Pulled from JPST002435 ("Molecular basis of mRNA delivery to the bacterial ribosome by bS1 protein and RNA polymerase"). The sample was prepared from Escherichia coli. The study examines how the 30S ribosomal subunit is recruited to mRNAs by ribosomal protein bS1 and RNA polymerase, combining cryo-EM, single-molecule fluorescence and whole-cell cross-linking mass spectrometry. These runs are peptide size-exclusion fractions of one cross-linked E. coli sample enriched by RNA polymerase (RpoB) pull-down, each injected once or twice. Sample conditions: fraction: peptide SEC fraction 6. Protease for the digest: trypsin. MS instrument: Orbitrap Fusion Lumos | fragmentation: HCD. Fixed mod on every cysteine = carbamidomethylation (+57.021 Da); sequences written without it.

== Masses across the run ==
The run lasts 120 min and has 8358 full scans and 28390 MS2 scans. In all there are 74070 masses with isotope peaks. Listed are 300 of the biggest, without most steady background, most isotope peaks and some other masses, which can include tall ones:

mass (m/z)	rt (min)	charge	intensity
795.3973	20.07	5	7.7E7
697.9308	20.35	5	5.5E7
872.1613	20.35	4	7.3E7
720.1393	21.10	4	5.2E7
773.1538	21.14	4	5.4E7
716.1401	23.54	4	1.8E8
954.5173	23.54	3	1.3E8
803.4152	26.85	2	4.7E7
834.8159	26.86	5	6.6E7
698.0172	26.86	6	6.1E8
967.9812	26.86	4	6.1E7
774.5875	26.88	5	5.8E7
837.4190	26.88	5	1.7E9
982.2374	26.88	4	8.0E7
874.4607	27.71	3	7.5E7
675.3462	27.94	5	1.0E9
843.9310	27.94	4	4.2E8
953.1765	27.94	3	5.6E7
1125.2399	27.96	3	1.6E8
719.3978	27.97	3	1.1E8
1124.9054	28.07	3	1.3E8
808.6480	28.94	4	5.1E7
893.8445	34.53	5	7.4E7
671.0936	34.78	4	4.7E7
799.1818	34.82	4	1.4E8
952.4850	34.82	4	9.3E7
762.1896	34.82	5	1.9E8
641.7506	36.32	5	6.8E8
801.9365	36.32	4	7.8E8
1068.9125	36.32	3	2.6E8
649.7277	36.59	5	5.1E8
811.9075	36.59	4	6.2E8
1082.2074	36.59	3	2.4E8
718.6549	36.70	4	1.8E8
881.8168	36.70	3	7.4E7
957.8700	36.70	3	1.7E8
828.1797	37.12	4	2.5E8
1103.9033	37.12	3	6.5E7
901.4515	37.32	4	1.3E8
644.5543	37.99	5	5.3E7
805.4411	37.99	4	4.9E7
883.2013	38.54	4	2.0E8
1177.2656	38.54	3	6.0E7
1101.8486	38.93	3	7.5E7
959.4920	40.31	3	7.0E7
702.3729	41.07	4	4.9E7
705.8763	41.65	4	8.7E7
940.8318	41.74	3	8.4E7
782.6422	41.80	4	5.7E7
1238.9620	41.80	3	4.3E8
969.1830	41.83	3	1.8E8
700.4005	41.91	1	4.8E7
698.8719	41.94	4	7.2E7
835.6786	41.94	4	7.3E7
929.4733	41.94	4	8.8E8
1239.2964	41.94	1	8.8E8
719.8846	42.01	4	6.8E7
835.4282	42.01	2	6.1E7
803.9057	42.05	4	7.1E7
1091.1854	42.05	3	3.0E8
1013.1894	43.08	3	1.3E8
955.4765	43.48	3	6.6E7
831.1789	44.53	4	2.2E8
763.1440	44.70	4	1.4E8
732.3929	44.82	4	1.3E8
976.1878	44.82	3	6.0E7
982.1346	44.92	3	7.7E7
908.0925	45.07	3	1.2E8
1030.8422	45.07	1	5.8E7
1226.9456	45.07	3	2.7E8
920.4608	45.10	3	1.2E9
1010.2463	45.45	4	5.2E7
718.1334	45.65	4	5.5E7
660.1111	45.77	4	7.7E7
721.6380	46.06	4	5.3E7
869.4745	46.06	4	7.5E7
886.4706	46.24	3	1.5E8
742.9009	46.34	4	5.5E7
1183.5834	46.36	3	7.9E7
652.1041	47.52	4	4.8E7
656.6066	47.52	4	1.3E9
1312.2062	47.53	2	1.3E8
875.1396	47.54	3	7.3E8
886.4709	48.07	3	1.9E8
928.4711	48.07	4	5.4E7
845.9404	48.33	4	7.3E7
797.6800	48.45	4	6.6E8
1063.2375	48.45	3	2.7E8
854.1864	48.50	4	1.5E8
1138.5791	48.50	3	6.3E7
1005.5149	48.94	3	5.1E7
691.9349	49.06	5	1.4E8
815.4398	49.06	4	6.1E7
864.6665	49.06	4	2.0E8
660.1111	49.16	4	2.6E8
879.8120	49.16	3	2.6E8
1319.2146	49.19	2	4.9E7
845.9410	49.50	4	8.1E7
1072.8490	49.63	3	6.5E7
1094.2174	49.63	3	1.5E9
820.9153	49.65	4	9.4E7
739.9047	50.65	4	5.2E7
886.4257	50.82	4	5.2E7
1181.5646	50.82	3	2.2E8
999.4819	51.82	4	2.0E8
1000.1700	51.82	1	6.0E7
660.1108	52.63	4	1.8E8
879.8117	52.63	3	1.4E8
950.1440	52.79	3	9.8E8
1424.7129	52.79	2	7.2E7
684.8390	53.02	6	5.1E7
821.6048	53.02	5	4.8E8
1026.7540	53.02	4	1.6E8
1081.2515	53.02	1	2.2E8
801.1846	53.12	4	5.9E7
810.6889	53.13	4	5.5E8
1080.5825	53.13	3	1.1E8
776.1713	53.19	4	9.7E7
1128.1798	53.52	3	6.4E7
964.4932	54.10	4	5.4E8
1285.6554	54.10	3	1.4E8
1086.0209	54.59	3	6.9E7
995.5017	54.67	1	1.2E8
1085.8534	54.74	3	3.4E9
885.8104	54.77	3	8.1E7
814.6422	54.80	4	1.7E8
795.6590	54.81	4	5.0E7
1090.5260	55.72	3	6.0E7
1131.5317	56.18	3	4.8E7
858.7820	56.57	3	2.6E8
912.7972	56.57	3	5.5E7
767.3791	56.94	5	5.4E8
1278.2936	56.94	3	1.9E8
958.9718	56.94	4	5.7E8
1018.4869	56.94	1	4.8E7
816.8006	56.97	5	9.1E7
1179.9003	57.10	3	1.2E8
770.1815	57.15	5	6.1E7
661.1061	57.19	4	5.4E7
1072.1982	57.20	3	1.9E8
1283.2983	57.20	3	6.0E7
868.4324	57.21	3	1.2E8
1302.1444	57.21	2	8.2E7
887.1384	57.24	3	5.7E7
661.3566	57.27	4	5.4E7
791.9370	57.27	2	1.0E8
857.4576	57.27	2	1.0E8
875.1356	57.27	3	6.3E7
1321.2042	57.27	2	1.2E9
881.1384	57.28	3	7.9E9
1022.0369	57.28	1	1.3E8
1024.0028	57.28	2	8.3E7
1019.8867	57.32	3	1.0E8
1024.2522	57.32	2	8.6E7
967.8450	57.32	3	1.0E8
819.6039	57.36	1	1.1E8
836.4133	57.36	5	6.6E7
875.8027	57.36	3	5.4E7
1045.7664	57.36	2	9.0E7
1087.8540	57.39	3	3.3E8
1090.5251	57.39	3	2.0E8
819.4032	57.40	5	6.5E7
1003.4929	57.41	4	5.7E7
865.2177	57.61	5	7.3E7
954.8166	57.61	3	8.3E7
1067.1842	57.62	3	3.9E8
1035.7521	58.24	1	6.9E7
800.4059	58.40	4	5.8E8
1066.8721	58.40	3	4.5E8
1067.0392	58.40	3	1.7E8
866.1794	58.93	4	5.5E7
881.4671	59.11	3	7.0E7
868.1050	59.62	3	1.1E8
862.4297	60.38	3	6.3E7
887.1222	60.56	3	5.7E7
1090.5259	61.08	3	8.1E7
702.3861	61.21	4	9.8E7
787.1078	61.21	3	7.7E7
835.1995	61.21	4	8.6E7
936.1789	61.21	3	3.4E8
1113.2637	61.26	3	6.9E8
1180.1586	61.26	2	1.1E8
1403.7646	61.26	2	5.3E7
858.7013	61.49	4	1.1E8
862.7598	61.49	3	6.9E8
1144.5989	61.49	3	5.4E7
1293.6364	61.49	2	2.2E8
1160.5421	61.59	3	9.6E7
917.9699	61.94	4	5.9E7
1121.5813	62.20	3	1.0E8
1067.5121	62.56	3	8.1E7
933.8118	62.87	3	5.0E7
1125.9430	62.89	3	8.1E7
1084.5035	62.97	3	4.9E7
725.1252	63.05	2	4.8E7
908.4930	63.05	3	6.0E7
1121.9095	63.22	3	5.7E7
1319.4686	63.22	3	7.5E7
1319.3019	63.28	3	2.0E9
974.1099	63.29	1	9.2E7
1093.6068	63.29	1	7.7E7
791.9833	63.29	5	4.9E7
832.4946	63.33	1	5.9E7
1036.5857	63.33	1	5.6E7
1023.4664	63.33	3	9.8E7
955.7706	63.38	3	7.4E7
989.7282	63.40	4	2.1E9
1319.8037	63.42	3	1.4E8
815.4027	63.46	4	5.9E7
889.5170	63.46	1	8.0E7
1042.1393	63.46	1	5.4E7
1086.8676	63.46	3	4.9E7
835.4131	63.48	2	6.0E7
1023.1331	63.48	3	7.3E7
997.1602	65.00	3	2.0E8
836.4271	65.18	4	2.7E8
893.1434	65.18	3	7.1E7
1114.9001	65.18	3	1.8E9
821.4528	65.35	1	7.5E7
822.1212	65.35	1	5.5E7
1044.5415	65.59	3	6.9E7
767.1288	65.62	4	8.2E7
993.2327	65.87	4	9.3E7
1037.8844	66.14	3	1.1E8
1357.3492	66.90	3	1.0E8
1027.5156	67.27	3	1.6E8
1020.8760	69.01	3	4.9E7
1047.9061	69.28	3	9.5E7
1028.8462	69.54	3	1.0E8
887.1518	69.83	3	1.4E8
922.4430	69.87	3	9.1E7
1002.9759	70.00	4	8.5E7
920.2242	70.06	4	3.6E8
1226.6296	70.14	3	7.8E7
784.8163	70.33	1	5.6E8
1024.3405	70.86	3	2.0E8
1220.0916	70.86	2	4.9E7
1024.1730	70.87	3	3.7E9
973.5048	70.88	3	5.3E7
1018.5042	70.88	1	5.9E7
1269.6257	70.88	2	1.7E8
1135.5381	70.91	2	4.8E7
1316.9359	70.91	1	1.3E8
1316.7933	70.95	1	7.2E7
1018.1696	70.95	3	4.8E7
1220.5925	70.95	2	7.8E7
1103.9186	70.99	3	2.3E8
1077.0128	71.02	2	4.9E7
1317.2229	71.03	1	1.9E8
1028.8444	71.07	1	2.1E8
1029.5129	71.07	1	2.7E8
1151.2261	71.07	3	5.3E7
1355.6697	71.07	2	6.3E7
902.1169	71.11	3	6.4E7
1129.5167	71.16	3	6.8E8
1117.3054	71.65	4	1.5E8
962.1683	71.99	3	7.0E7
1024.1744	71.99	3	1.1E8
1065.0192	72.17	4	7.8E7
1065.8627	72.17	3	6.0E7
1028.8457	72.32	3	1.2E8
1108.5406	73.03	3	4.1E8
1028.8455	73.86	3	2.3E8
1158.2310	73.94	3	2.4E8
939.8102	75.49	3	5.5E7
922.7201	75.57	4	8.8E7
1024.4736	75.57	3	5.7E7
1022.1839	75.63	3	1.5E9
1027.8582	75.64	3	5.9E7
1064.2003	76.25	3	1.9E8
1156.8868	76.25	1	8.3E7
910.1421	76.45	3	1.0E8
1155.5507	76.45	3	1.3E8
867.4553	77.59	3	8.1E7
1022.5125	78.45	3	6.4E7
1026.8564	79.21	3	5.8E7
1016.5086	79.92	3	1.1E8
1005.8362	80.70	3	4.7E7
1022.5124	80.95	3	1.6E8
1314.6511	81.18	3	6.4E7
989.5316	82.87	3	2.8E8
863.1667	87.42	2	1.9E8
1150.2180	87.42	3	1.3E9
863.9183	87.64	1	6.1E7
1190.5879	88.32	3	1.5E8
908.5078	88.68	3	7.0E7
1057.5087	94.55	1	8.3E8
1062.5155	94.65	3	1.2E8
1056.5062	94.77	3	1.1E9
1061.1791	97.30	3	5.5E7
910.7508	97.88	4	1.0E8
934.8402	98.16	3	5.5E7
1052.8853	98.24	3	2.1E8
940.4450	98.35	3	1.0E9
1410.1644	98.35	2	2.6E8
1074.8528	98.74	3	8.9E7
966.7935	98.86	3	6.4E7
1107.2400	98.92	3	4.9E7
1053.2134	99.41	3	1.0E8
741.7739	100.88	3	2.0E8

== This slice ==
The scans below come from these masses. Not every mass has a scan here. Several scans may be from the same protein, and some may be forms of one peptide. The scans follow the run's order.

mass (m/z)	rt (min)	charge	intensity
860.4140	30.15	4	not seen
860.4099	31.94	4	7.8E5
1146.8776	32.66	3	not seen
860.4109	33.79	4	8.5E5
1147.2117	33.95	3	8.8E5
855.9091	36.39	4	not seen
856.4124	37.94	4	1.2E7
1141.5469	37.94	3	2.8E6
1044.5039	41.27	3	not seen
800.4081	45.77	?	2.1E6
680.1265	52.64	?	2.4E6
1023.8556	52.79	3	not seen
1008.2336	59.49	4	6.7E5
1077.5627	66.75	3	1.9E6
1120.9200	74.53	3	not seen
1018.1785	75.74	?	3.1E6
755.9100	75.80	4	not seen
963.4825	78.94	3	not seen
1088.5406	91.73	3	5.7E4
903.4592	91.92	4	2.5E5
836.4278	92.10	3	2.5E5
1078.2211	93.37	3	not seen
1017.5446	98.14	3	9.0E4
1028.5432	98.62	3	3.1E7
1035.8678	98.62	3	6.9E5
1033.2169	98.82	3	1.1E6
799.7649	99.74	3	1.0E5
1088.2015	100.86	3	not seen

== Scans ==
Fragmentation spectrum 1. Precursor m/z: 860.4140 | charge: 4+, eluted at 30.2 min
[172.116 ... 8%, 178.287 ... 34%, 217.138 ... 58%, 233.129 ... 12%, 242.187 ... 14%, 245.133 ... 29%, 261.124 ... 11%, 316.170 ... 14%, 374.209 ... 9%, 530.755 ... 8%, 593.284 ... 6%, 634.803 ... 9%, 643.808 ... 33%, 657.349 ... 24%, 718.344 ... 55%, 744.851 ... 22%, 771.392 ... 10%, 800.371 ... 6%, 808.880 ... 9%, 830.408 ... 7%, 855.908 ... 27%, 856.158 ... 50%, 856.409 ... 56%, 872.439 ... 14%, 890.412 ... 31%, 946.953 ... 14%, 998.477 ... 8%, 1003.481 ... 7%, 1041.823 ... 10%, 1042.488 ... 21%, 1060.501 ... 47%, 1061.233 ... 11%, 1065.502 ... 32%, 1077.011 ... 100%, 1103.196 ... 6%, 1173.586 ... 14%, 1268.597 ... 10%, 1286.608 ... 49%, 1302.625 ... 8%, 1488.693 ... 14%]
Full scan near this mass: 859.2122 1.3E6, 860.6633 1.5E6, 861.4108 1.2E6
Putative peptide: MLAMVLHGM(+15.99)QGTPYIYQGEEIGMTNPHFTR (60%) or MLAM(+15.99)VLHGMQGTPYIYQGEEIGMTNPHFTR (40%)
Fragment annotation for the first candidate: y5 = 657.349 | y6 = 771.392 | y7 = 872.439 | y8 = 1003.481 | y9 = 1060.501 | y9++ = 530.755 | y10 = 1173.586 | y11 = 1302.625 | y13 = 1488.693 | y13++ = 744.851 | y14++ = 808.880 | y15++ = 890.412 | y16++ = 946.953 | y18++ = 1077.011 | y18+++ = 718.344 | y27+++ = 1041.823 | y28+++ = 1065.502 | y29+++ = 1103.196 | b2 = 245.133 | b3 = 316.170 | b11++ = 593.284 | b12 = 1286.608 | b12++ = 643.808 | b15++ = 830.408 | y9-H2O = 1042.488 | y14-NH3++ = 800.371 | b12-H2O = 1268.597 | b12-H2O++ = 634.803 | a2 = 217.138 | precursor-H2O++++ = 855.908 | precursor-NH3++++ = 856.158 | int. PY-CO = 233.129 | int. PY = 261.124 | int. PYI = 374.209 | precursor-NH3++++ isotope = 856.409

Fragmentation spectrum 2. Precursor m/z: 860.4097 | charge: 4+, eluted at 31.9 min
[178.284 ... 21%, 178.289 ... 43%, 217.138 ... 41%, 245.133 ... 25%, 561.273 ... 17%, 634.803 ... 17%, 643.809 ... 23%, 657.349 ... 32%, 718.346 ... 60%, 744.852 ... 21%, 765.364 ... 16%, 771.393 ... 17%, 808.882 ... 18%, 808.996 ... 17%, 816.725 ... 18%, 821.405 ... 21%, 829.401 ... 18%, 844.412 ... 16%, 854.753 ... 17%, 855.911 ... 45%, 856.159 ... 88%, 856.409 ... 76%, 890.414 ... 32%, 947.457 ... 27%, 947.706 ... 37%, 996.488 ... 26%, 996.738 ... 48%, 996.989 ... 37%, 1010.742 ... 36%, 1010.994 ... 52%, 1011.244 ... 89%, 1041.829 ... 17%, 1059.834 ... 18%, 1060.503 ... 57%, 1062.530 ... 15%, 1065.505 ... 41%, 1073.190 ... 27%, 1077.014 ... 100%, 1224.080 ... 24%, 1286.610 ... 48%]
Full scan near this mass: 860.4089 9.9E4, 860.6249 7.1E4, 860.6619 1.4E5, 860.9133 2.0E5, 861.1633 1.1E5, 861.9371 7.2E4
Putative peptide: MLAM(+15.99)VLHGMQGTPYIYQGEEIGMTNPHFTR (50%) or MLAMVLHGM(+15.99)QGTPYIYQGEEIGMTNPHFTR (40%)
Fragment annotation for the first candidate: y5 = 657.349 | y6 = 771.393 | y9 = 1060.503 | y13++ = 744.852 | y14++ = 808.882 | y15++ = 890.414 | y18++ = 1077.014 | y18+++ = 718.346 | y27+++ = 1041.829 | y28+++ = 1065.505 | b2 = 245.133 | b12 = 1286.610 | b12++ = 643.809 | b12-H2O++ = 634.803 | b15-H2O++ = 821.405 | a2 = 217.138 | precursor-CH4SO++++ = 844.412 | precursor-H2O++++ = 855.911 | precursor-NH3++++ = 856.159 | precursor-NH3++++ isotope = 856.409

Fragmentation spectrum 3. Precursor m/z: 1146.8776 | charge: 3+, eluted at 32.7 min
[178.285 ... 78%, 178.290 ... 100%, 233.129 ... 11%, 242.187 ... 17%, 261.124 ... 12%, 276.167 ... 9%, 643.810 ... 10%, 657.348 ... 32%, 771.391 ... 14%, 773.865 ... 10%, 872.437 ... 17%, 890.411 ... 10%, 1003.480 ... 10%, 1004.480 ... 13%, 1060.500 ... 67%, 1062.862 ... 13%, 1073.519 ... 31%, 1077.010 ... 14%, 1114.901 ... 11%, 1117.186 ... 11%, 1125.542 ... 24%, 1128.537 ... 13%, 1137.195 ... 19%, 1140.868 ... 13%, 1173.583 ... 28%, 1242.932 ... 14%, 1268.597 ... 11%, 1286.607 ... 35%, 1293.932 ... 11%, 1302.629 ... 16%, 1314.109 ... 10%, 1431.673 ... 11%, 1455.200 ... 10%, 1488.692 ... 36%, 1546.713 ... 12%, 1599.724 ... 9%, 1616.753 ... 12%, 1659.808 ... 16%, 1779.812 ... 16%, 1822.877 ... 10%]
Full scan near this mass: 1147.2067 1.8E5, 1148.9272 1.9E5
Putative peptide: M(+15.99)LAMVLHGMQGTPYIYQGEEIGMTNPHFTR (65%) or MLAM(+15.99)VLHGMQGTPYIYQGEEIGMTNPHFTR (30%)
Fragment annotation for the first candidate: y2 = 276.167 | y5 = 657.348 | y6 = 771.391 | y7 = 872.437 | y8 = 1003.480 | y9 = 1060.500 | y10 = 1173.583 | y11 = 1302.629 | y12 = 1431.673 | y13 = 1488.692 | y14 = 1616.753 | y15 = 1779.812 | y15++ = 890.411 | y18++ = 1077.010 | y23++ = 1314.109 | b2 = 261.124 | b10 = 1128.537 | b12 = 1286.607 | b12++ = 643.810 | b14 = 1546.713 | b14++ = 773.865 | b15 = 1659.808 | b16 = 1822.877 | b18++ = 1004.480 | y14-NH3 = 1599.724 | b12-H2O = 1268.597 | a2 = 233.129 | precursor-CH4SO+++ = 1125.542 | precursor-H2O+++ = 1140.868

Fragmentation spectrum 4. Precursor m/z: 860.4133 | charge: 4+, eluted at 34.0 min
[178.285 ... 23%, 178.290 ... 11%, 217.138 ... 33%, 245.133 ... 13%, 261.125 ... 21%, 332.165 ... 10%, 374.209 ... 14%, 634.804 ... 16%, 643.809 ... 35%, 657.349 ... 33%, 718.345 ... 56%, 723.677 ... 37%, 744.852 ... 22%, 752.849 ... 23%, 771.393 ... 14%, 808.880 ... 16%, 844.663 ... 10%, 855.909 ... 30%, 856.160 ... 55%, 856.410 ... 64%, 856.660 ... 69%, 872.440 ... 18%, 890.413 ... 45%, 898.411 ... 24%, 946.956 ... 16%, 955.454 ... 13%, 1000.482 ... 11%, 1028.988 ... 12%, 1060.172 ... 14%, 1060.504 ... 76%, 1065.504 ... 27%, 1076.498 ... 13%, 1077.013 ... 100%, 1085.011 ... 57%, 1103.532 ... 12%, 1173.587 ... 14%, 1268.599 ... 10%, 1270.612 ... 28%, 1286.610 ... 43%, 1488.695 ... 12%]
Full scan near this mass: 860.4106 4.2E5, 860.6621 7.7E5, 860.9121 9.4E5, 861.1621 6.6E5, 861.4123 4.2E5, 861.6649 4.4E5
Putative peptide: M(+15.99)LAMVLHGMQGTPYIYQGEEIGMTNPHFTR (45%) or MLAM(+15.99)VLHGMQGTPYIYQGEEIGMTNPHFTR (25%) or MLAMVLHGM(+15.99)QGTPYIYQGEEIGMTNPHFTR (15%)
Fragment annotation for the first candidate: y5 = 657.349 | y6 = 771.393 | y7 = 872.440 | y9 = 1060.504 | y10 = 1173.587 | y13 = 1488.695 | y13++ = 744.852 | y14++ = 808.880 | y15++ = 890.413 | y16++ = 946.956 | y18++ = 1077.013 | y18+++ = 718.345 | y28+++ = 1060.172 | b2 = 261.125 | b3 = 332.165 | b9 = 1000.482 | b12 = 1286.610 | b12++ = 643.809 | b12-H2O = 1268.599 | b12-H2O++ = 634.804 | precursor-H2O++++ = 855.909 | precursor-NH3++++ = 856.160 | int. PYI = 374.209 | precursor-NH3++++ isotope = 856.410 | precursor-NH3++++ 2nd isotope = 856.660

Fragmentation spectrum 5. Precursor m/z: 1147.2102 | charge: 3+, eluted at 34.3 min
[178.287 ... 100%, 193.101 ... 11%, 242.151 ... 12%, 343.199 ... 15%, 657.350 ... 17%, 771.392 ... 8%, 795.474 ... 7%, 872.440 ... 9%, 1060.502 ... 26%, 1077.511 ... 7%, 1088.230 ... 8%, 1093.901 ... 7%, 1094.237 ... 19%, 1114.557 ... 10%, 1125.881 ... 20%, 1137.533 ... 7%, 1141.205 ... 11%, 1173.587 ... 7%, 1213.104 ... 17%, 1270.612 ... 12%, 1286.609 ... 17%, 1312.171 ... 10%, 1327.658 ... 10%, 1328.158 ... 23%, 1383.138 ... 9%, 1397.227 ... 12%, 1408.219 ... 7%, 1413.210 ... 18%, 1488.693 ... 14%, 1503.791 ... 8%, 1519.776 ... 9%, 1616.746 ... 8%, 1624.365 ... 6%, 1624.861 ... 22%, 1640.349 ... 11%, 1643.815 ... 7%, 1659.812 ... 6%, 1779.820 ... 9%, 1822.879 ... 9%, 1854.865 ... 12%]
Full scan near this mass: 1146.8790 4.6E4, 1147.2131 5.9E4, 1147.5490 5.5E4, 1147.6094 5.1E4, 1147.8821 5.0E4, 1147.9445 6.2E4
Putative peptide: M(+15.99)LAMVLHGMQGTPYIYQGEEIGMTNPHFTR isolated at M+1 (75%) or MLAM(+15.99)VLHGMQGTPYIYQ(+0.98)GEEIGMTNPHFTR (5%)
Fragment annotation for the first candidate: y5 = 657.350 | y6 = 771.392 | y7 = 872.440 | y9 = 1060.502 | y10 = 1173.587 | y13 = 1488.693 | y14 = 1616.746 | y15 = 1779.820 | b12 = 1286.609 | b15 = 1659.812 | b16 = 1822.879 | b25-NH3++ = 1383.138 | precursor-NH3+++ = 1141.205

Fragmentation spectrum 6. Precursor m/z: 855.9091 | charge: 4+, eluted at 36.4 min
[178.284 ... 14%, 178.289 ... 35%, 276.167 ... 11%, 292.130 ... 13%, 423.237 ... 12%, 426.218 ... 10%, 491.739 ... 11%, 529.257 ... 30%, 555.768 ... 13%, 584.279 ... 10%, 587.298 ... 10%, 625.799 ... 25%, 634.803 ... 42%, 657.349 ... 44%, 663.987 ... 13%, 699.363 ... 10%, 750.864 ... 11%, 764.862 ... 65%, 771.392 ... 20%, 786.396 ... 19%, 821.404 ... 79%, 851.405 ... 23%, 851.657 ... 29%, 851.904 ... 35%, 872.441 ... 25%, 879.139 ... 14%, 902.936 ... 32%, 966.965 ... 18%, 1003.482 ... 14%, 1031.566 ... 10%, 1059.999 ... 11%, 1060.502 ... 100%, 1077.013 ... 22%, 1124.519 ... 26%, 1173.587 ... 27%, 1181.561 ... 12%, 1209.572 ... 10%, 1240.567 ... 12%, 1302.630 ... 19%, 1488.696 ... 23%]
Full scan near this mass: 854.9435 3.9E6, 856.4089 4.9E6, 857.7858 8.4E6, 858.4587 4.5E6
Putative peptide: none found

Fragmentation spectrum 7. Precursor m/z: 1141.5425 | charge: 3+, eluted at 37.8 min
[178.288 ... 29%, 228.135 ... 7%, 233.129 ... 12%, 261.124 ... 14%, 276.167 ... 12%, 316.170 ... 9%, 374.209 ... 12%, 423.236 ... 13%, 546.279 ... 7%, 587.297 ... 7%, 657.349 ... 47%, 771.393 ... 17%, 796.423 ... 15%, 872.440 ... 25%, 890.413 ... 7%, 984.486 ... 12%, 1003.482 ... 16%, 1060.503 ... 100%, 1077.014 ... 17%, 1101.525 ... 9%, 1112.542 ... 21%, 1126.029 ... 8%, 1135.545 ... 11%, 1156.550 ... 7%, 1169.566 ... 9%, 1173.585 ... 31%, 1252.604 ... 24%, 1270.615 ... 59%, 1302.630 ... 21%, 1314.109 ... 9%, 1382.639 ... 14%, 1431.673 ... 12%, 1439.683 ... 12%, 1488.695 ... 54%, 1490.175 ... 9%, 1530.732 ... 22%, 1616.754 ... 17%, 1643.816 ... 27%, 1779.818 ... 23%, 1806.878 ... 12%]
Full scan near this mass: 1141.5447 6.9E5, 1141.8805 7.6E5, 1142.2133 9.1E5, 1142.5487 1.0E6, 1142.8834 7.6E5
Putative peptide: MLAMVLHGMQGTPYIYQGEEIGMTNPHFTR (99%)
Fragment annotation: y2 = 276.167 | y3 = 423.236 | y5 = 657.349 | y6 = 771.393 | y7 = 872.440 | y8 = 1003.482 | y9 = 1060.503 | y10 = 1173.585 | y10++ = 587.297 | y11 = 1302.630 | y12 = 1431.673 | y13 = 1488.695 | y14 = 1616.754 | y15 = 1779.818 | y15++ = 890.413 | y18++ = 1077.014 | y23++ = 1314.109 | y24++ = 1382.639 | b3 = 316.170 | b5 = 546.279 | b7 = 796.423 | b9 = 984.486 | b10 = 1112.542 | b11 = 1169.566 | b12 = 1270.615 | b14 = 1530.732 | b15 = 1643.816 | b16 = 1806.878 | b12-H2O = 1252.604 | precursor-H2O+++ = 1135.545 | int. PY-CO = 233.129 | int. PY = 261.124 | int. PYI = 374.209

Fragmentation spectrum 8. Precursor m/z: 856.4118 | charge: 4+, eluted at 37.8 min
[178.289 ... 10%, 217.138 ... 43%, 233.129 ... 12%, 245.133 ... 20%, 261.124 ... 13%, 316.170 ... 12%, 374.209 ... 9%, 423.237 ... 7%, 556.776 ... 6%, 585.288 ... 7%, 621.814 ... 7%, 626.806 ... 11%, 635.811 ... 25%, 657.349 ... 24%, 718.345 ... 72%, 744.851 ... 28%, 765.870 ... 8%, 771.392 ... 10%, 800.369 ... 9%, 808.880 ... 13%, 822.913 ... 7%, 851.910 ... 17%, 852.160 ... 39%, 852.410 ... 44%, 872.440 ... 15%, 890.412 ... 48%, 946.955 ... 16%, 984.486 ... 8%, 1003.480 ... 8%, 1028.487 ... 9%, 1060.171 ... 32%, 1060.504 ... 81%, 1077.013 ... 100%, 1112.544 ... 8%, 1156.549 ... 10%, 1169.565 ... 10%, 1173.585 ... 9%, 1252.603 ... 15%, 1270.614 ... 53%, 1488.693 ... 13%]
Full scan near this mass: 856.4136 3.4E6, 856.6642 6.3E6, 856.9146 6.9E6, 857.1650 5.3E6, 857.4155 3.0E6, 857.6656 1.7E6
The same neutral mass as scan 7, in a different charge state and at about the same time. Shared peaks include that scan's y6, y7, y8, y9, y10, y13, y15++ and y18++.
Putative peptide: MLAMVLHGMQGTPYIYQGEEIGMTNPHFTR (99%)
Fragment annotation: y3 = 423.237 | y5 = 657.349 | y6 = 771.392 | y7 = 872.440 | y8 = 1003.480 | y9 = 1060.504 | y10 = 1173.585 | y13 = 1488.693 | y13++ = 744.851 | y14++ = 808.880 | y15++ = 890.412 | y16++ = 946.955 | y17++ = 1028.487 | y18++ = 1077.013 | y18+++ = 718.345 | y28+++ = 1060.171 | b2 = 245.133 | b3 = 316.170 | b9 = 984.486 | b10 = 1112.544 | b10++ = 556.776 | b11 = 1169.565 | b11++ = 585.288 | b12 = 1270.614 | b12++ = 635.811 | b14++ = 765.870 | y14-NH3++ = 800.369 | b12-H2O = 1252.603 | b12-H2O++ = 626.806 | a2 = 217.138 | precursor-H2O++++ = 851.910 | precursor-NH3++++ = 852.160 | int. PY-CO = 233.129 | int. PY = 261.124 | int. PYI = 374.209 | precursor-NH3++++ isotope = 852.410

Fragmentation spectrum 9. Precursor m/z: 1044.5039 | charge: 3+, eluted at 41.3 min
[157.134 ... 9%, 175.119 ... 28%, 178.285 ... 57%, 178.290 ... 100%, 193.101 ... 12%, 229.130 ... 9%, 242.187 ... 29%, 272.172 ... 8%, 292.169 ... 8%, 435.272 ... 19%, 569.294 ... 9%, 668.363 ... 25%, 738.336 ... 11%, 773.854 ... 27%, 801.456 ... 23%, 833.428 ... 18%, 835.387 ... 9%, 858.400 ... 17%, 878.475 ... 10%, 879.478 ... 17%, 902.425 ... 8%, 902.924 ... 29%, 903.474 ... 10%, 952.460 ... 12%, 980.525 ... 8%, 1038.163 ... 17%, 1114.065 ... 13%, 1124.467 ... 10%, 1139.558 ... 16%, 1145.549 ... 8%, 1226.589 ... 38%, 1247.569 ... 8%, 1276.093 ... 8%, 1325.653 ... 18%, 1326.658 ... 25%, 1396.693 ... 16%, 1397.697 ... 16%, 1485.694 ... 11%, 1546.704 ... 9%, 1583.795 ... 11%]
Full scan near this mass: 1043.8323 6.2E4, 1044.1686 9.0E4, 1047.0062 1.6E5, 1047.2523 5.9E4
Putative peptide: VGDSPLVGAGCYANNASVAVSCTGTGEVFIR isolated at M+3 (90%)
Fragment annotation: y1 = 175.119 | y3 = 435.272 | y8 = 878.475 | y10 = 1139.558 | y11 = 1226.589 | y12 = 1325.653 | y13 = 1396.693 | b6 = 569.294 | b7 = 668.363 | b13 = 1247.569 | b16 = 1546.704 | y8 isotope = 879.478 | y12 isotope = 1326.658 | y13 isotope = 1397.697

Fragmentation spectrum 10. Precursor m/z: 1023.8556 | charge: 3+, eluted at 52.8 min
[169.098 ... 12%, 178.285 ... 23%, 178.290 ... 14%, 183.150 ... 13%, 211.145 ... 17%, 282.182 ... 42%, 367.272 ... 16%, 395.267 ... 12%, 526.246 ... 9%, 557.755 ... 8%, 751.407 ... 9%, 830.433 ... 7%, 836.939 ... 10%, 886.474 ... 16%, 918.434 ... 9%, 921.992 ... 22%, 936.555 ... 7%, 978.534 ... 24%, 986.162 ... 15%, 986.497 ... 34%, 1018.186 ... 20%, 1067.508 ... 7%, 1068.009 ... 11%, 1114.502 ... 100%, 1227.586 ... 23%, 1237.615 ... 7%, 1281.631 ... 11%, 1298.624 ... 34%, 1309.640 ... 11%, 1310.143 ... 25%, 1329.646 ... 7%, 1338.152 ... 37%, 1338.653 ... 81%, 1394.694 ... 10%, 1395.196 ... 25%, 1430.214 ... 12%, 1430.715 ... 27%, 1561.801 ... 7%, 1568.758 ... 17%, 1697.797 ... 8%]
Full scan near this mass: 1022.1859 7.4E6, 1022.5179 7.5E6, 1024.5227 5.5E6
Putative peptide: LPALGGSGGLIAIDHEGNVALPFNTEGMYR (90%)
Fragment annotation: y4 = 526.246 | y9 = 1114.502 | y9++ = 557.755 | y10 = 1227.586 | y11 = 1298.624 | y14 = 1568.758 | y15 = 1697.797 | y19++ = 1067.508 | y23++ = 1237.615 | y25++ = 1309.640 | y26++ = 1338.152 | y27++ = 1394.694 | y28++ = 1430.214 | y29+++ = 986.162 | b2 = 211.145 | b3 = 282.182 | b4 = 395.267 | b11 = 936.555 | b16++ = 751.407 | b18++ = 836.939 | b19++ = 886.474 | b20++ = 921.992 | b21++ = 978.534 | y26-NH3++ = 1329.646 | a2 = 183.150 | a4 = 367.272 | precursor-NH3+++ = 1018.186 | int. PA = 169.098 | y29+++ isotope = 986.497 | y19++ isotope = 1068.009 | y25++ isotope = 1310.143 | y26++ isotope = 1338.653 | y27++ isotope = 1395.196 | y28++ isotope = 1430.715

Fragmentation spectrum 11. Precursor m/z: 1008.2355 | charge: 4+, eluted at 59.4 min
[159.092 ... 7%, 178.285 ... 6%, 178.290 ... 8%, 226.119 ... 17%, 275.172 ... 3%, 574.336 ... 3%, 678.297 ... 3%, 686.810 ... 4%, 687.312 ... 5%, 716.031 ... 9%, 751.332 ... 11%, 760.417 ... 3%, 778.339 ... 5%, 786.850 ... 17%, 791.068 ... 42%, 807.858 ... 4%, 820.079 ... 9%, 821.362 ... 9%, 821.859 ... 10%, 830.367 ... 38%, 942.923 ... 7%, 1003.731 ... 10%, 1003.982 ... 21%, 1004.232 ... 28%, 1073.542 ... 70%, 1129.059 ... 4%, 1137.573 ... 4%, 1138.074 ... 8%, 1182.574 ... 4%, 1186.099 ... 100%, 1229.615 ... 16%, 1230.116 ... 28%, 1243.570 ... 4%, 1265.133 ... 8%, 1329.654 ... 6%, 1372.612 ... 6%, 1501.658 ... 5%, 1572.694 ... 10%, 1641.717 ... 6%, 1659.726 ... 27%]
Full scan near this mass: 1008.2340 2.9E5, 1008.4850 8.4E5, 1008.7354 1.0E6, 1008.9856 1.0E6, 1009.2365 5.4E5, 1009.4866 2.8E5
Putative peptide: GNWQLVMHNYEEASPQPCAMNLRPFEAVWWLQK (90%)
Fragment annotation: y2 = 275.172 | y4 = 574.336 | y5 = 760.417 | y17++ = 1073.542 | y17+++ = 716.031 | y18++ = 1137.573 | y19++ = 1186.099 | y19+++ = 791.068 | y20++ = 1229.615 | y20+++ = 820.079 | y21++ = 1265.133 | y22++ = 1329.654 | b10 = 1243.570 | b11 = 1372.612 | b11++ = 686.810 | b12 = 1501.658 | b12++ = 751.332 | b13 = 1572.694 | b13++ = 786.850 | b14 = 1659.726 | b14++ = 830.367 | b16++ = 942.923 | y18-NH3++ = 1129.059 | b11-NH3++ = 678.297 | b13-NH3++ = 778.339 | b14-H2O = 1641.717 | b14-H2O++ = 821.362 | b14-NH3++ = 821.859 | precursor-H2O++++ = 1003.731 | precursor-NH3++++ = 1003.982 | int. PQ = 226.119 | imm. W = 159.092 | b11++ isotope = 687.312 | precursor-NH3++++ isotope = 1004.232 | y18++ isotope = 1138.074 | y20++ isotope = 1230.116

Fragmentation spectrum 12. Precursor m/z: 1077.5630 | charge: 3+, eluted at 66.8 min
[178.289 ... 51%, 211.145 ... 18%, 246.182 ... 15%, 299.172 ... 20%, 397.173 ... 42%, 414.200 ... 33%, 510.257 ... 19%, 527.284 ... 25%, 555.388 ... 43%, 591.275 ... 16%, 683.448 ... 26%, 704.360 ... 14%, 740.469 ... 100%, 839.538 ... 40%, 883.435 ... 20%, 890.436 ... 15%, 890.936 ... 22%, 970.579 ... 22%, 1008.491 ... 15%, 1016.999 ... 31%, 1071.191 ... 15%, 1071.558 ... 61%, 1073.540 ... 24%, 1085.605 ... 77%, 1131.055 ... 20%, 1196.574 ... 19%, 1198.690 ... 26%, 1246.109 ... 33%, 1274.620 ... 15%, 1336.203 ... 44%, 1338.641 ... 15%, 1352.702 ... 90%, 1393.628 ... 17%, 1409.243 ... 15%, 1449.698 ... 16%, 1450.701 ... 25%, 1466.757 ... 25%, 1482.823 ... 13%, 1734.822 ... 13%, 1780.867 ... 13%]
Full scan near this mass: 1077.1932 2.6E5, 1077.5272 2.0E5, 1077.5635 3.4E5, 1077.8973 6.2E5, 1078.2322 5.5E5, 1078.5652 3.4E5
Putative peptide: QGIDLPVTGIAHSPDDTSDLIDMVGGAPLVVK (90%)
Fragment annotation: y2 = 246.182 | y5 = 555.388 | y7 = 683.448 | y8 = 740.469 | y9 = 839.538 | y10 = 970.579 | y11 = 1085.605 | y12 = 1198.690 | y27++ = 1352.702 | y28++ = 1409.243 | y29++ = 1466.757 | b3 = 299.172 | b4 = 414.200 | b5 = 527.284 | b20++ = 1016.999 | b21++ = 1073.540 | b22++ = 1131.055 | b23++ = 1196.574 | b24++ = 1246.109 | b25++ = 1274.620 | b27++ = 1338.641 | b4-NH3 = 397.173 | b5-NH3 = 510.257 | b20-NH3++ = 1008.491 | precursor-H2O+++ = 1071.558 | int. LP = 211.145

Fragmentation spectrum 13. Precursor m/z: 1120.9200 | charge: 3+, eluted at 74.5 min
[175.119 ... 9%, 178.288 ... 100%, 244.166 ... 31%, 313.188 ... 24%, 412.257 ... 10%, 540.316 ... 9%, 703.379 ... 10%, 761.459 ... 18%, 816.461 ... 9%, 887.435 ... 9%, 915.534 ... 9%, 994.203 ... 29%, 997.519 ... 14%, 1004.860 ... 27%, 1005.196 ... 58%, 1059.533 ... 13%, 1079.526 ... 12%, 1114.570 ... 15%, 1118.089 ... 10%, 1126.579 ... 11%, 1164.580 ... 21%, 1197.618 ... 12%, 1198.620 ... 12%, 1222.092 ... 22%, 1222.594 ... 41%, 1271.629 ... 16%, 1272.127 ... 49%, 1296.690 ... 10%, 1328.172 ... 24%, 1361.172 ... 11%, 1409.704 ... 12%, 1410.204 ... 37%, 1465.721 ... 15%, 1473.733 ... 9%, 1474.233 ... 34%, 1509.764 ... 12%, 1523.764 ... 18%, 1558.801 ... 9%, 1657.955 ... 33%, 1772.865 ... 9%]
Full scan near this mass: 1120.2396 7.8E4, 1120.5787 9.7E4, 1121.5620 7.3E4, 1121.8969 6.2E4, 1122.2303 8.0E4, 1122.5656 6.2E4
Putative peptide: KYLGTVVPGNDNFFAALNAAVASDGTFIYVPK isolated at M+1 (35%) or KYLGTVVPGNDN(+0.98)FFAALNAAVASDGTFIYVPK (10%) or KYLGTVVPGNDNFFAALN(+0.98)AAVASDGTFIYVPK (5%) or KYLGTVVPGN(+0.98)DNFFAALNAAVASDGTFIYVPK (5%)
Fragment annotation for the first candidate: y2 = 244.166 | y10 = 1126.579 | y11 = 1197.618 | y12 = 1296.690 | b7 = 761.459 | b9 = 915.534 | b30++ = 1558.801 | y11 isotope = 1198.620

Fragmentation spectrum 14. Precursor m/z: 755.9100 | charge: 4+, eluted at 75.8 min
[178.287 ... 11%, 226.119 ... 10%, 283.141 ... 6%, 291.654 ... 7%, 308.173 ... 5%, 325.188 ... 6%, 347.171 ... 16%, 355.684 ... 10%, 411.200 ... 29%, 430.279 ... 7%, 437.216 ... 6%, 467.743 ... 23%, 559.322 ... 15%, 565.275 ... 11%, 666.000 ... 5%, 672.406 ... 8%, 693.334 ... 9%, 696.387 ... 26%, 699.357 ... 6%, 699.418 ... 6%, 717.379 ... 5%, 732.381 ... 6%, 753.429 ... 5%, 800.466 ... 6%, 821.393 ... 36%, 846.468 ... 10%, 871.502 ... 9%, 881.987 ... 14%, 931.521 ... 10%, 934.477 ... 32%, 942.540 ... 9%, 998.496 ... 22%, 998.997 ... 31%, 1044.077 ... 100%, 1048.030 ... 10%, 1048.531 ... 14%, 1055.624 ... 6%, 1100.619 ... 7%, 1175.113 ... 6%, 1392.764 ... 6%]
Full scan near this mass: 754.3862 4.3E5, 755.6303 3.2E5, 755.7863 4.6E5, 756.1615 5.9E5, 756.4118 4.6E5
Putative peptide: HAVEQQQLPQVAWLAEHLAAQLEAIAR (99%)
Fragment annotation: y4 = 430.279 | y5 = 559.322 | y6 = 672.406 | y7 = 800.466 | y8 = 871.502 | y9 = 942.540 | y10 = 1055.624 | y13 = 1392.764 | y14++ = 753.429 | y15++ = 846.468 | y16++ = 881.987 | y17++ = 931.521 | y19++ = 1044.077 | y19+++ = 696.387 | y20++ = 1100.619 | b3 = 308.173 | b4 = 437.216 | b5 = 565.275 | b5++ = 283.141 | b6 = 693.334 | b6++ = 347.171 | b7 = 821.393 | b7++ = 411.200 | b8 = 934.477 | b8++ = 467.743 | b19+++ = 717.379 | b21++ = 1175.113 | int. PQ = 226.119 | int. PQV = 325.188

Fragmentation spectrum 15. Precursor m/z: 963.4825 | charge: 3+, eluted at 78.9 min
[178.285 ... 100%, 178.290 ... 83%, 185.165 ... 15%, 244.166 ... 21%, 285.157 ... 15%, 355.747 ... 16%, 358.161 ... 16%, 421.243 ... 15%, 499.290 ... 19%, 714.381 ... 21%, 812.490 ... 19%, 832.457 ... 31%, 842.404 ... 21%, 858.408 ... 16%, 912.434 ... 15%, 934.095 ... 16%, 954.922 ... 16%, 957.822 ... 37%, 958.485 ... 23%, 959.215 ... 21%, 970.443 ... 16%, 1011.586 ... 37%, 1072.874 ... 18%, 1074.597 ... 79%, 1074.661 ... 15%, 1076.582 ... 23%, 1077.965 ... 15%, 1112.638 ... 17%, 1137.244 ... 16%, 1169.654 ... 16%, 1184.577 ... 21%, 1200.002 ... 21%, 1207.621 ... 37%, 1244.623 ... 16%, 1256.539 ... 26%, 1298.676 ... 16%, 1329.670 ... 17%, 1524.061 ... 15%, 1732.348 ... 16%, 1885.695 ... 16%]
Putative peptide: unknown

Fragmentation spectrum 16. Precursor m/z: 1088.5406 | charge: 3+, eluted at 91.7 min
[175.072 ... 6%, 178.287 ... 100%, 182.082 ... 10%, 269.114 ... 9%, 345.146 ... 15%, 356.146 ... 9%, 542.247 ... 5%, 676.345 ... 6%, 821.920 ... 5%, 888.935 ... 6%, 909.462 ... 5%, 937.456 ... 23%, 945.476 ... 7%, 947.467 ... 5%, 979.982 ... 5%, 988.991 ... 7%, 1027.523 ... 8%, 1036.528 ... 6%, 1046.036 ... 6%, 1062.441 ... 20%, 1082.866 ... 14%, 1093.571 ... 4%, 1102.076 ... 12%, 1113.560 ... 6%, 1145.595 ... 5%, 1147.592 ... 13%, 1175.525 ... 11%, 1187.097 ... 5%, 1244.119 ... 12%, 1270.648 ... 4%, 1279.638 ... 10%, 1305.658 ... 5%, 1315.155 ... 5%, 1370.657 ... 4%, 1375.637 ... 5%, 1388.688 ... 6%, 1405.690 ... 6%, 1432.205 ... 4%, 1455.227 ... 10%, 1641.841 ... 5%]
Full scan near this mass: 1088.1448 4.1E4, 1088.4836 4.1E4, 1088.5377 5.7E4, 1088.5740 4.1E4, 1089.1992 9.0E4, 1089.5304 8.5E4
Putative peptide: SLAESFAANFTAELDNAGLAHGTVQ(+0.98)WFAAPR (70%) or SLAESFAANFTAELDN(+0.98)AGLAHGTVQWFAAPR (5%)
Fragment annotation for the first candidate: y11 = 1270.648 | y19++ = 1027.523 | y21++ = 1113.560 | y22++ = 1187.097 | y23++ = 1244.119 | y24++ = 1279.638 | y25++ = 1315.155 | y26++ = 1388.688 | y27++ = 1432.205 | precursor-NH3+++ = 1082.866

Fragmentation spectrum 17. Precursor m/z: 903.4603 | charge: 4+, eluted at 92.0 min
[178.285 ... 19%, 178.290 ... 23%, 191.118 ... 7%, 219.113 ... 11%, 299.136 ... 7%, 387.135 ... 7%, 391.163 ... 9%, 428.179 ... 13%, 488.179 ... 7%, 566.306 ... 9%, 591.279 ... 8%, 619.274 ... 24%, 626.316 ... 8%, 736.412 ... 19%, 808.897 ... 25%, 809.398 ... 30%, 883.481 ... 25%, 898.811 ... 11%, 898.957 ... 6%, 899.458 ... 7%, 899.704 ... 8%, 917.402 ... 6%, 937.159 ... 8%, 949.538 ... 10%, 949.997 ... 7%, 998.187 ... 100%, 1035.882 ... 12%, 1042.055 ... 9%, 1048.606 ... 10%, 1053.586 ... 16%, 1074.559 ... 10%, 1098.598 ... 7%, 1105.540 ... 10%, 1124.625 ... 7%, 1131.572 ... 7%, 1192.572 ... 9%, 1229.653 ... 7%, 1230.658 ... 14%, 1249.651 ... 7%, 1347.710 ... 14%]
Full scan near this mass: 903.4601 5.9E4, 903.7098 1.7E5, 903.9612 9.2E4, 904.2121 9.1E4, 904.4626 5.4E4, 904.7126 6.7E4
Putative peptide: FAGDDLPSNPVACALAIADKMDTLAGIFGIGQHPK (90%)
Fragment annotation: y3++ = 191.118 | y5 = 566.306 | y7 = 736.412 | y8 = 883.481 | y10 = 1053.586 | y11 = 1124.625 | y18++ = 949.997 | y20++ = 1042.055 | y21++ = 1098.598 | y24++ = 1249.651 | y26++ = 1347.710 | y26+++ = 898.811 | y29+++ = 998.187 | y30+++ = 1035.882 | y33+++ = 1131.572 | b2 = 219.113 | b4 = 391.163 | b6 = 619.274 | b9 = 917.402 | b5-H2O = 488.179 | a6 = 591.279 | precursor-H2O++++ = 898.957 | int. PSN = 299.136

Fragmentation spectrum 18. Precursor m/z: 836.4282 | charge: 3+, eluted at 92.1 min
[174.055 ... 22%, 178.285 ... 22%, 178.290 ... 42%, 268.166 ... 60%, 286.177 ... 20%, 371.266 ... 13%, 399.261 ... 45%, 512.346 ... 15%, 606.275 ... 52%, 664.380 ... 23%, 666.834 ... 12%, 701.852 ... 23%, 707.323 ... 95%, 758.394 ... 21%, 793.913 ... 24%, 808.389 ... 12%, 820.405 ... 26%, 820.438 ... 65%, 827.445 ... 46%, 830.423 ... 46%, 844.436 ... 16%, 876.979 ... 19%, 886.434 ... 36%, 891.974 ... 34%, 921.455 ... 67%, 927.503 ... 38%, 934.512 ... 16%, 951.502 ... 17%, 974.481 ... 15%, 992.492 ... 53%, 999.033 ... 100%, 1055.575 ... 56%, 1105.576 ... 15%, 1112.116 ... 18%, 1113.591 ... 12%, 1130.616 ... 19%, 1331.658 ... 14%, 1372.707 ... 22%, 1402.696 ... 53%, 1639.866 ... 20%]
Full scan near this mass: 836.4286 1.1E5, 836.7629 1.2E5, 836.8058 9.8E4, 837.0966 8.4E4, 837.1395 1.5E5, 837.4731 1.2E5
Putative peptide: no confident match

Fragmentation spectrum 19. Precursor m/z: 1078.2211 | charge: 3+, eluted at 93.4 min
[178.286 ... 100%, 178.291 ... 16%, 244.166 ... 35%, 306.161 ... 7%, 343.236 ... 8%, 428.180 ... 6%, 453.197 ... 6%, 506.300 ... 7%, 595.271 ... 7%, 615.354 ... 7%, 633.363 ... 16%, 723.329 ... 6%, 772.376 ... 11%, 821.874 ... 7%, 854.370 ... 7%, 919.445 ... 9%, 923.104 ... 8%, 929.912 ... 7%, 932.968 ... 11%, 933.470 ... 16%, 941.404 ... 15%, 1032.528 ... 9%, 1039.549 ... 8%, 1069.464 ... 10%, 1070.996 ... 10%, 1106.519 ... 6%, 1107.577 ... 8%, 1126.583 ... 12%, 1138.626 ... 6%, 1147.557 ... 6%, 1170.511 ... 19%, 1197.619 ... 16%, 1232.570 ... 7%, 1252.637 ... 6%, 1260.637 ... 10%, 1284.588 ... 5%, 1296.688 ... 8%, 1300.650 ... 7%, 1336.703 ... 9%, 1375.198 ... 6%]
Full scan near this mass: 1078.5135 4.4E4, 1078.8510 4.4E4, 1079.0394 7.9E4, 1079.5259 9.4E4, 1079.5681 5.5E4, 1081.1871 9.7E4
Putative peptide: YLGTVVPGNDNFFAALNAAVASDGTFIYVPK isolated at M+1 (75%)
Fragment annotation: y2 = 244.166 | y3 = 343.236 | y4 = 506.300 | y9 = 1039.549 | y10 = 1126.583 | y11 = 1197.619 | y12 = 1296.688 | b6 = 633.363 | b6-H2O = 615.354

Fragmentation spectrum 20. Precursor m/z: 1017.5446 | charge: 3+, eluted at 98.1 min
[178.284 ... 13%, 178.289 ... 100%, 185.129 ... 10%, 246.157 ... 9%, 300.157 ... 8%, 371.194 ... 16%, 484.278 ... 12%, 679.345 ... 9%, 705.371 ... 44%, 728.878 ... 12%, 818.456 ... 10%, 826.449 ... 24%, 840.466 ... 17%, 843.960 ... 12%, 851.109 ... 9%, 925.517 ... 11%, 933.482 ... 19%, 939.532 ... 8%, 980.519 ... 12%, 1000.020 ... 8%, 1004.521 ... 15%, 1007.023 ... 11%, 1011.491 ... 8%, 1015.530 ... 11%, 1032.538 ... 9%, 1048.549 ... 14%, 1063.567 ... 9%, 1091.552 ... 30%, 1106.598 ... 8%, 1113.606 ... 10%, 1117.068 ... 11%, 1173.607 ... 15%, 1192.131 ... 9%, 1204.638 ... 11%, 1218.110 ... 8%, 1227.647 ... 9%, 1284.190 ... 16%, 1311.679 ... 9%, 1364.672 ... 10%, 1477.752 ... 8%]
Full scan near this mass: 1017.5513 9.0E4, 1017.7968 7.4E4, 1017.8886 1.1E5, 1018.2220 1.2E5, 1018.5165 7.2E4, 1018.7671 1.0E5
Putative peptide: ALDAIIASVTE(+14.02)SLKEGDDVALVGFGTFAVK (10%) or ALDAIIASVTESLKE(+14.02)GDDVALVGFGTFAVK (10%) or ALDAIIASVTESLKEGD(+14.02)DVALVGFGTFAVK (5%) or ALDAIIASVTESLKEGDD(+14.02)VALVGFGTFAVK (5%)
Fragment annotation for the first candidate: y8 = 826.449 | y9 = 925.517 | y20++ = 1048.549 | y23++ = 1192.131 | y24++ = 1227.647 | y25++ = 1284.190 | b2 = 185.129 | b3 = 300.157 | b4 = 371.194 | b5 = 484.278 | b20++ = 1007.023 | b21++ = 1063.567

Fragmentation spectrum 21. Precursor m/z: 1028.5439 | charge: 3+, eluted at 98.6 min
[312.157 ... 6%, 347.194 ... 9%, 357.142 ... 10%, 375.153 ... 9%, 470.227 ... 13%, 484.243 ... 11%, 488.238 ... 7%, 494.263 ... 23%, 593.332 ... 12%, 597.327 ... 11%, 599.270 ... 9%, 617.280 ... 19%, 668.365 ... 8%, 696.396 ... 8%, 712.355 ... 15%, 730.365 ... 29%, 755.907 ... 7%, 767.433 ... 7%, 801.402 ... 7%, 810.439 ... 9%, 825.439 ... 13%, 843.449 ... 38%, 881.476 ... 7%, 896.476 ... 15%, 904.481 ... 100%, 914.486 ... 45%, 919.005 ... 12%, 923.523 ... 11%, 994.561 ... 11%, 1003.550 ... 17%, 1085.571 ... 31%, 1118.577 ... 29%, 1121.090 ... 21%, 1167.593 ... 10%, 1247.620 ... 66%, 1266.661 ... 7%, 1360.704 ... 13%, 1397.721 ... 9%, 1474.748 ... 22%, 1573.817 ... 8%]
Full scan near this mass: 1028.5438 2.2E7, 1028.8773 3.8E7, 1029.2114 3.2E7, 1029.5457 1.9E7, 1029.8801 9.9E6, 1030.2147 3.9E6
Putative peptide: DTGTIEIIAPLSGEIVNIEDVPDVVFAEK (99%)
Fragment annotation: y3 = 347.194 | y4 = 494.263 | y5 = 593.332 | y8 = 904.481 | y9 = 1003.550 | y10 = 1118.577 | y11 = 1247.620 | y12 = 1360.704 | y13 = 1474.748 | y14 = 1573.817 | y20++ = 1085.571 | y21++ = 1121.090 | b4 = 375.153 | b5 = 488.238 | b6 = 617.280 | b7 = 730.365 | b8 = 843.449 | b9 = 914.486 | b14 = 1397.721 | b4-H2O = 357.142 | b5-H2O = 470.227 | b6-H2O = 599.270 | b7-H2O = 712.355 | b8-H2O = 825.439 | b9-H2O = 896.476 | int. DVP = 312.157 | int. PLSGE = 484.243 | int. PLSGEI = 597.327

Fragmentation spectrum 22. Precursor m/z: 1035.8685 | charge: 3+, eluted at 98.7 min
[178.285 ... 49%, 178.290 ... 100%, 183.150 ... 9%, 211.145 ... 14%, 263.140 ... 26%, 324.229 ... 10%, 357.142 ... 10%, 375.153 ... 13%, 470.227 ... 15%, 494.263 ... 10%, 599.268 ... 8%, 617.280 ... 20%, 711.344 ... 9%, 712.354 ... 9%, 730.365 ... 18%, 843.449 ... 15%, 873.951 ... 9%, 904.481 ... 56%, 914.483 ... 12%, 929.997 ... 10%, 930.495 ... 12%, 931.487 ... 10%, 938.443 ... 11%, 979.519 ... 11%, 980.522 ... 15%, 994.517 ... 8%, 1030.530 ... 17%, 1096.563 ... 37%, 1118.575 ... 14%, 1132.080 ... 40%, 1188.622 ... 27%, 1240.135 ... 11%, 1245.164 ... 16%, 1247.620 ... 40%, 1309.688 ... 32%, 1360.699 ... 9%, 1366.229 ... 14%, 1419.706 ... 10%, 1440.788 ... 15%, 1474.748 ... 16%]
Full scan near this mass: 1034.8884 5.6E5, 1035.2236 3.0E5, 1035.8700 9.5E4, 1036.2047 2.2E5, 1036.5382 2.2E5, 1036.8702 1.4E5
Putative peptide: DTGTIEIIAPLSGEIVNIEDVPDVVFAEK and a sodium ion in place of a proton (+21.982 Da), position not fixed by the fragments (40%)
Fragment annotation: y4 = 494.263 | y8 = 904.481 | y10 = 1118.575 | y11 = 1247.620 | y12 = 1360.699 | y13 = 1474.748 | y20++ = 1096.563 | y21++ = 1132.080 | y22++ = 1188.622 | y23++ = 1245.164 | y24++ = 1309.688 | y25++ = 1366.229 | b4 = 375.153 | b6 = 617.280 | b7 = 730.365 | b8 = 843.449 | b9 = 914.483 | b14 = 1419.706 | b4-H2O = 357.142 | b5-H2O = 470.227 | b6-H2O = 599.268 | b7-H2O = 712.354 | int. PL-CO = 183.150 | int. PL = 211.145

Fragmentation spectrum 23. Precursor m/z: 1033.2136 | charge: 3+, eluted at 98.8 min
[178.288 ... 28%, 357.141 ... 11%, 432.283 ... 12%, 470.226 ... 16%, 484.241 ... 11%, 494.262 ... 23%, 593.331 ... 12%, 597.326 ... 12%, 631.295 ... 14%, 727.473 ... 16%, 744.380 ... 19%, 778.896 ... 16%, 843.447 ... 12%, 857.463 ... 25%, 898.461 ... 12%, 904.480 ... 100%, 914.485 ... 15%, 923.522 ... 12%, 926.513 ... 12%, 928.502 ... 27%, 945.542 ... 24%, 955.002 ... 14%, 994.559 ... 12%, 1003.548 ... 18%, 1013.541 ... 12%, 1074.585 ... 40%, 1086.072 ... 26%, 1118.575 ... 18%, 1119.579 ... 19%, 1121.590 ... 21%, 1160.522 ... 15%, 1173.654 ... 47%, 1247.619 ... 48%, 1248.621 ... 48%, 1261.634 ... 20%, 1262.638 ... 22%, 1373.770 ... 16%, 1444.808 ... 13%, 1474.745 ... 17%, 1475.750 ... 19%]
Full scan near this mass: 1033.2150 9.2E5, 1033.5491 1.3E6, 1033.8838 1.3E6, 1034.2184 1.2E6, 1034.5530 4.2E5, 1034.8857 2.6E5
Putative peptide: DTGTIE(+14.02)IIAPLSGEIVNIEDVPDVVFAEK (35%)
Fragment annotation: y4 = 494.262 | y5 = 593.331 | y8 = 904.480 | y9 = 1003.548 | y10 = 1118.575 | y11 = 1247.619 | y13 = 1474.745 | b6 = 631.295 | b7 = 744.380 | b8 = 857.463 | b9 = 928.502 | y14-NH3++ = 778.896 | b4-H2O = 357.141 | b5-H2O = 470.226 | int. PLSGE = 484.241 | int. PLSGEI = 597.326 | y10 isotope = 1119.579 | y11 isotope = 1248.621 | y13 isotope = 1475.750

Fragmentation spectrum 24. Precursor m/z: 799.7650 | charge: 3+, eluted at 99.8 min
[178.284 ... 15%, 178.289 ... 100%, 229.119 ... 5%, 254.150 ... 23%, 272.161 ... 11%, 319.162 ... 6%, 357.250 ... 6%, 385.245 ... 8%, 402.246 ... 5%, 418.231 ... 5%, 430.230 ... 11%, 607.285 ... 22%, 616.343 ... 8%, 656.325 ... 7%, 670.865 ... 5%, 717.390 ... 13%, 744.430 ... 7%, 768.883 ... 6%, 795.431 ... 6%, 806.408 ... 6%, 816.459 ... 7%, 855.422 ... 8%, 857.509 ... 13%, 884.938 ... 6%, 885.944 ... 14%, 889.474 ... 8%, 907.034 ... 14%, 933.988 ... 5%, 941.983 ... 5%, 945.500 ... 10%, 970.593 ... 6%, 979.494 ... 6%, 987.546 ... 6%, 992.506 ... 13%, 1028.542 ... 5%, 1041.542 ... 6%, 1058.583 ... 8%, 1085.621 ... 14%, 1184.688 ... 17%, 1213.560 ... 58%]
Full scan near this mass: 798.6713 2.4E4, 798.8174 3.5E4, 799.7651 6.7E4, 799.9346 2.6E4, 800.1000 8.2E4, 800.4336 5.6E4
Putative peptide: LDELNAAQMQVVDLINVLVDGK (90%)
Fragment annotation: y3 = 319.162 | y4 = 418.231 | y7 = 744.430 | y8 = 857.509 | y9 = 970.593 | y10 = 1085.621 | y11 = 1184.688 | b2 = 229.119 | b6 = 656.325 | b8 = 855.422

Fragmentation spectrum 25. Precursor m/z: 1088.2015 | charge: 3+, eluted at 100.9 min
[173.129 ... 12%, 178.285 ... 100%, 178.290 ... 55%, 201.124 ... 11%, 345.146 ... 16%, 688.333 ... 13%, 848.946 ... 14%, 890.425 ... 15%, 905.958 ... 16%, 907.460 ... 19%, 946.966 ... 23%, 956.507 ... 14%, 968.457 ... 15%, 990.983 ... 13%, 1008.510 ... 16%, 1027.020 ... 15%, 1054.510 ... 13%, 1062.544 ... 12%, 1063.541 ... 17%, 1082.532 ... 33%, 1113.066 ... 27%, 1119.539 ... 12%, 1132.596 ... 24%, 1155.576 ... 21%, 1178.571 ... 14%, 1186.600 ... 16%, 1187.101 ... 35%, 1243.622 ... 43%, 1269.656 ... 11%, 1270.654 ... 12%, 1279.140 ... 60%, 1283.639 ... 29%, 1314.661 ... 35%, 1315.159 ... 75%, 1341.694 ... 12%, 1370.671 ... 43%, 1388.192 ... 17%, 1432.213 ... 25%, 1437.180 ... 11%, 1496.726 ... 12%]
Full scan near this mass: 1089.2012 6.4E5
Putative peptide: SLAESFAANFTAELDNAGLAHGTVQWFAAPR (90%)
Fragment annotation: y10 = 1132.596 | y11 = 1269.656 | y17++ = 905.958 | y19++ = 1027.020 | y20++ = 1062.544 | y21++ = 1113.066 | y22++ = 1186.600 | y23++ = 1243.622 | y24++ = 1279.140 | y25++ = 1314.661 | y26++ = 1388.192 | b2 = 201.124 | b7-H2O = 688.333 | a2 = 173.129 | precursor-NH3+++ = 1082.532 | y22++ isotope = 1187.101 | y11 isotope = 1270.654 | y25++ isotope = 1315.159

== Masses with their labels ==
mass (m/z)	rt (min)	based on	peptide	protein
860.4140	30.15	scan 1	MLAMVLHGM(+15.99)QGTPYIYQGEEIGMTNPHFTR (site uncertain)	treC
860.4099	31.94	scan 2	MLAM(+15.99)VLHGMQGTPYIYQGEEIGMTNPHFTR (site uncertain)	treC
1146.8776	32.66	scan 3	M(+15.99)LAMVLHGMQGTPYIYQGEEIGMTNPHFTR (site uncertain)	treC
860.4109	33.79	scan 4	M(+15.99)LAMVLHGMQGTPYIYQGEEIGMTNPHFTR (site uncertain)	treC
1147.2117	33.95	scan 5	M(+15.99)LAMVLHGMQGTPYIYQGEEIGMTNPHFTR isolated at M+1 (modification uncertain)	treC
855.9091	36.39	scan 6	not assigned	-
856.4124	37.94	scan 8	MLAMVLHGMQGTPYIYQGEEIGMTNPHFTR	treC
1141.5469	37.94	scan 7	MLAMVLHGMQGTPYIYQGEEIGMTNPHFTR	treC
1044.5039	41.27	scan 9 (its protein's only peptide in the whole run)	VGDSPLVGAGCYANNASVAVSCTGTGEVFIR isolated at M+3	iaaA (rests on one peptide)
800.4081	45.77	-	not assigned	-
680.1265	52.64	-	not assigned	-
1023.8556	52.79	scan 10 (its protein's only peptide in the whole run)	LPALGGSGGLIAIDHEGNVALPFNTEGMYR	iaaA (rests on one peptide)
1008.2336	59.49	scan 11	GNWQLVMHNYEEASPQPCAMNLRPFEAVWWLQK	treC
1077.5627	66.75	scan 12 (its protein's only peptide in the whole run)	QGIDLPVTGIAHSPDDTSDLIDMVGGAPLVVK	rimK (rests on one peptide)
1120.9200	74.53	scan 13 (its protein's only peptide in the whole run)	KYLGTVVPGNDNFFAALNAAVASDGTFIYVPK isolated at M+1 (only a guess)	sufB, if the peptide is right (rests on one peptide)
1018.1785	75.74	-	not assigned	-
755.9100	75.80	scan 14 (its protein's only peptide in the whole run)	HAVEQQQLPQVAWLAEHLAAQLEAIAR	priC (rests on one peptide)
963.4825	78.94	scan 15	not assigned	-
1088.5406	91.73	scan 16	SLAESFAANFTAELDNAGLAHGTVQ(+0.98)WFAAPR (uncertain)	glyS, if the peptide is right
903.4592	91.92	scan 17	FAGDDLPSNPVACALAIADKMDTLAGIFGIGQHPK	glyS
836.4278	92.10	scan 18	not assigned	-
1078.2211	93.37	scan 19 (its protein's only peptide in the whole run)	YLGTVVPGNDNFFAALNAAVASDGTFIYVPK isolated at M+1 (uncertain)	sufB, if the peptide is right (rests on one peptide)
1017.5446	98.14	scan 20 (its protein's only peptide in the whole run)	ALDAIIASVTE(+14.02)SLKEGDDVALVGFGTFAVK (only a guess)	hupB, if the peptide is right (rests on one peptide)
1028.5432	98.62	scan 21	DTGTIEIIAPLSGEIVNIEDVPDVVFAEK	crr
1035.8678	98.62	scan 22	DTGTIEIIAPLSGEIVNIEDVPDVVFAEK and a sodium ion in place of a proton (+21.982 Da), position not fixed by the fragments (only a guess)	crr, if the peptide is right
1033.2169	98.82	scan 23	DTGTIE(+14.02)IIAPLSGEIVNIEDVPDVVFAEK (only a guess)	crr, if the peptide is right
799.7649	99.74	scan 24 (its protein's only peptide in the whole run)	LDELNAAQMQVVDLINVLVDGK	nrdG (rests on one peptide)
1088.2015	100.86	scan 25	SLAESFAANFTAELDNAGLAHGTVQWFAAPR	glyS

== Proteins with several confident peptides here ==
- Scans 1, 2, 3, 4, 5, 7, 8 and 11: 2 peptides of Trehalose-6-phosphate hydrolase (treC, P28904). These scans cover residues 346-375 and 519-551 of its 551 residues.
- Scans 9 and 10: 2 peptides of Isoaspartyl peptidase (iaaA, P37595). These scans cover residues 208-238 and 268-297 of its 321 residues.
- Scans 17 and 25: 2 peptides of Glycine--tRNA ligase beta subunit (glyS, P67031). These scans cover residues 22-52 and 438-472 of its 689 residues. Scan 16 may belong here too.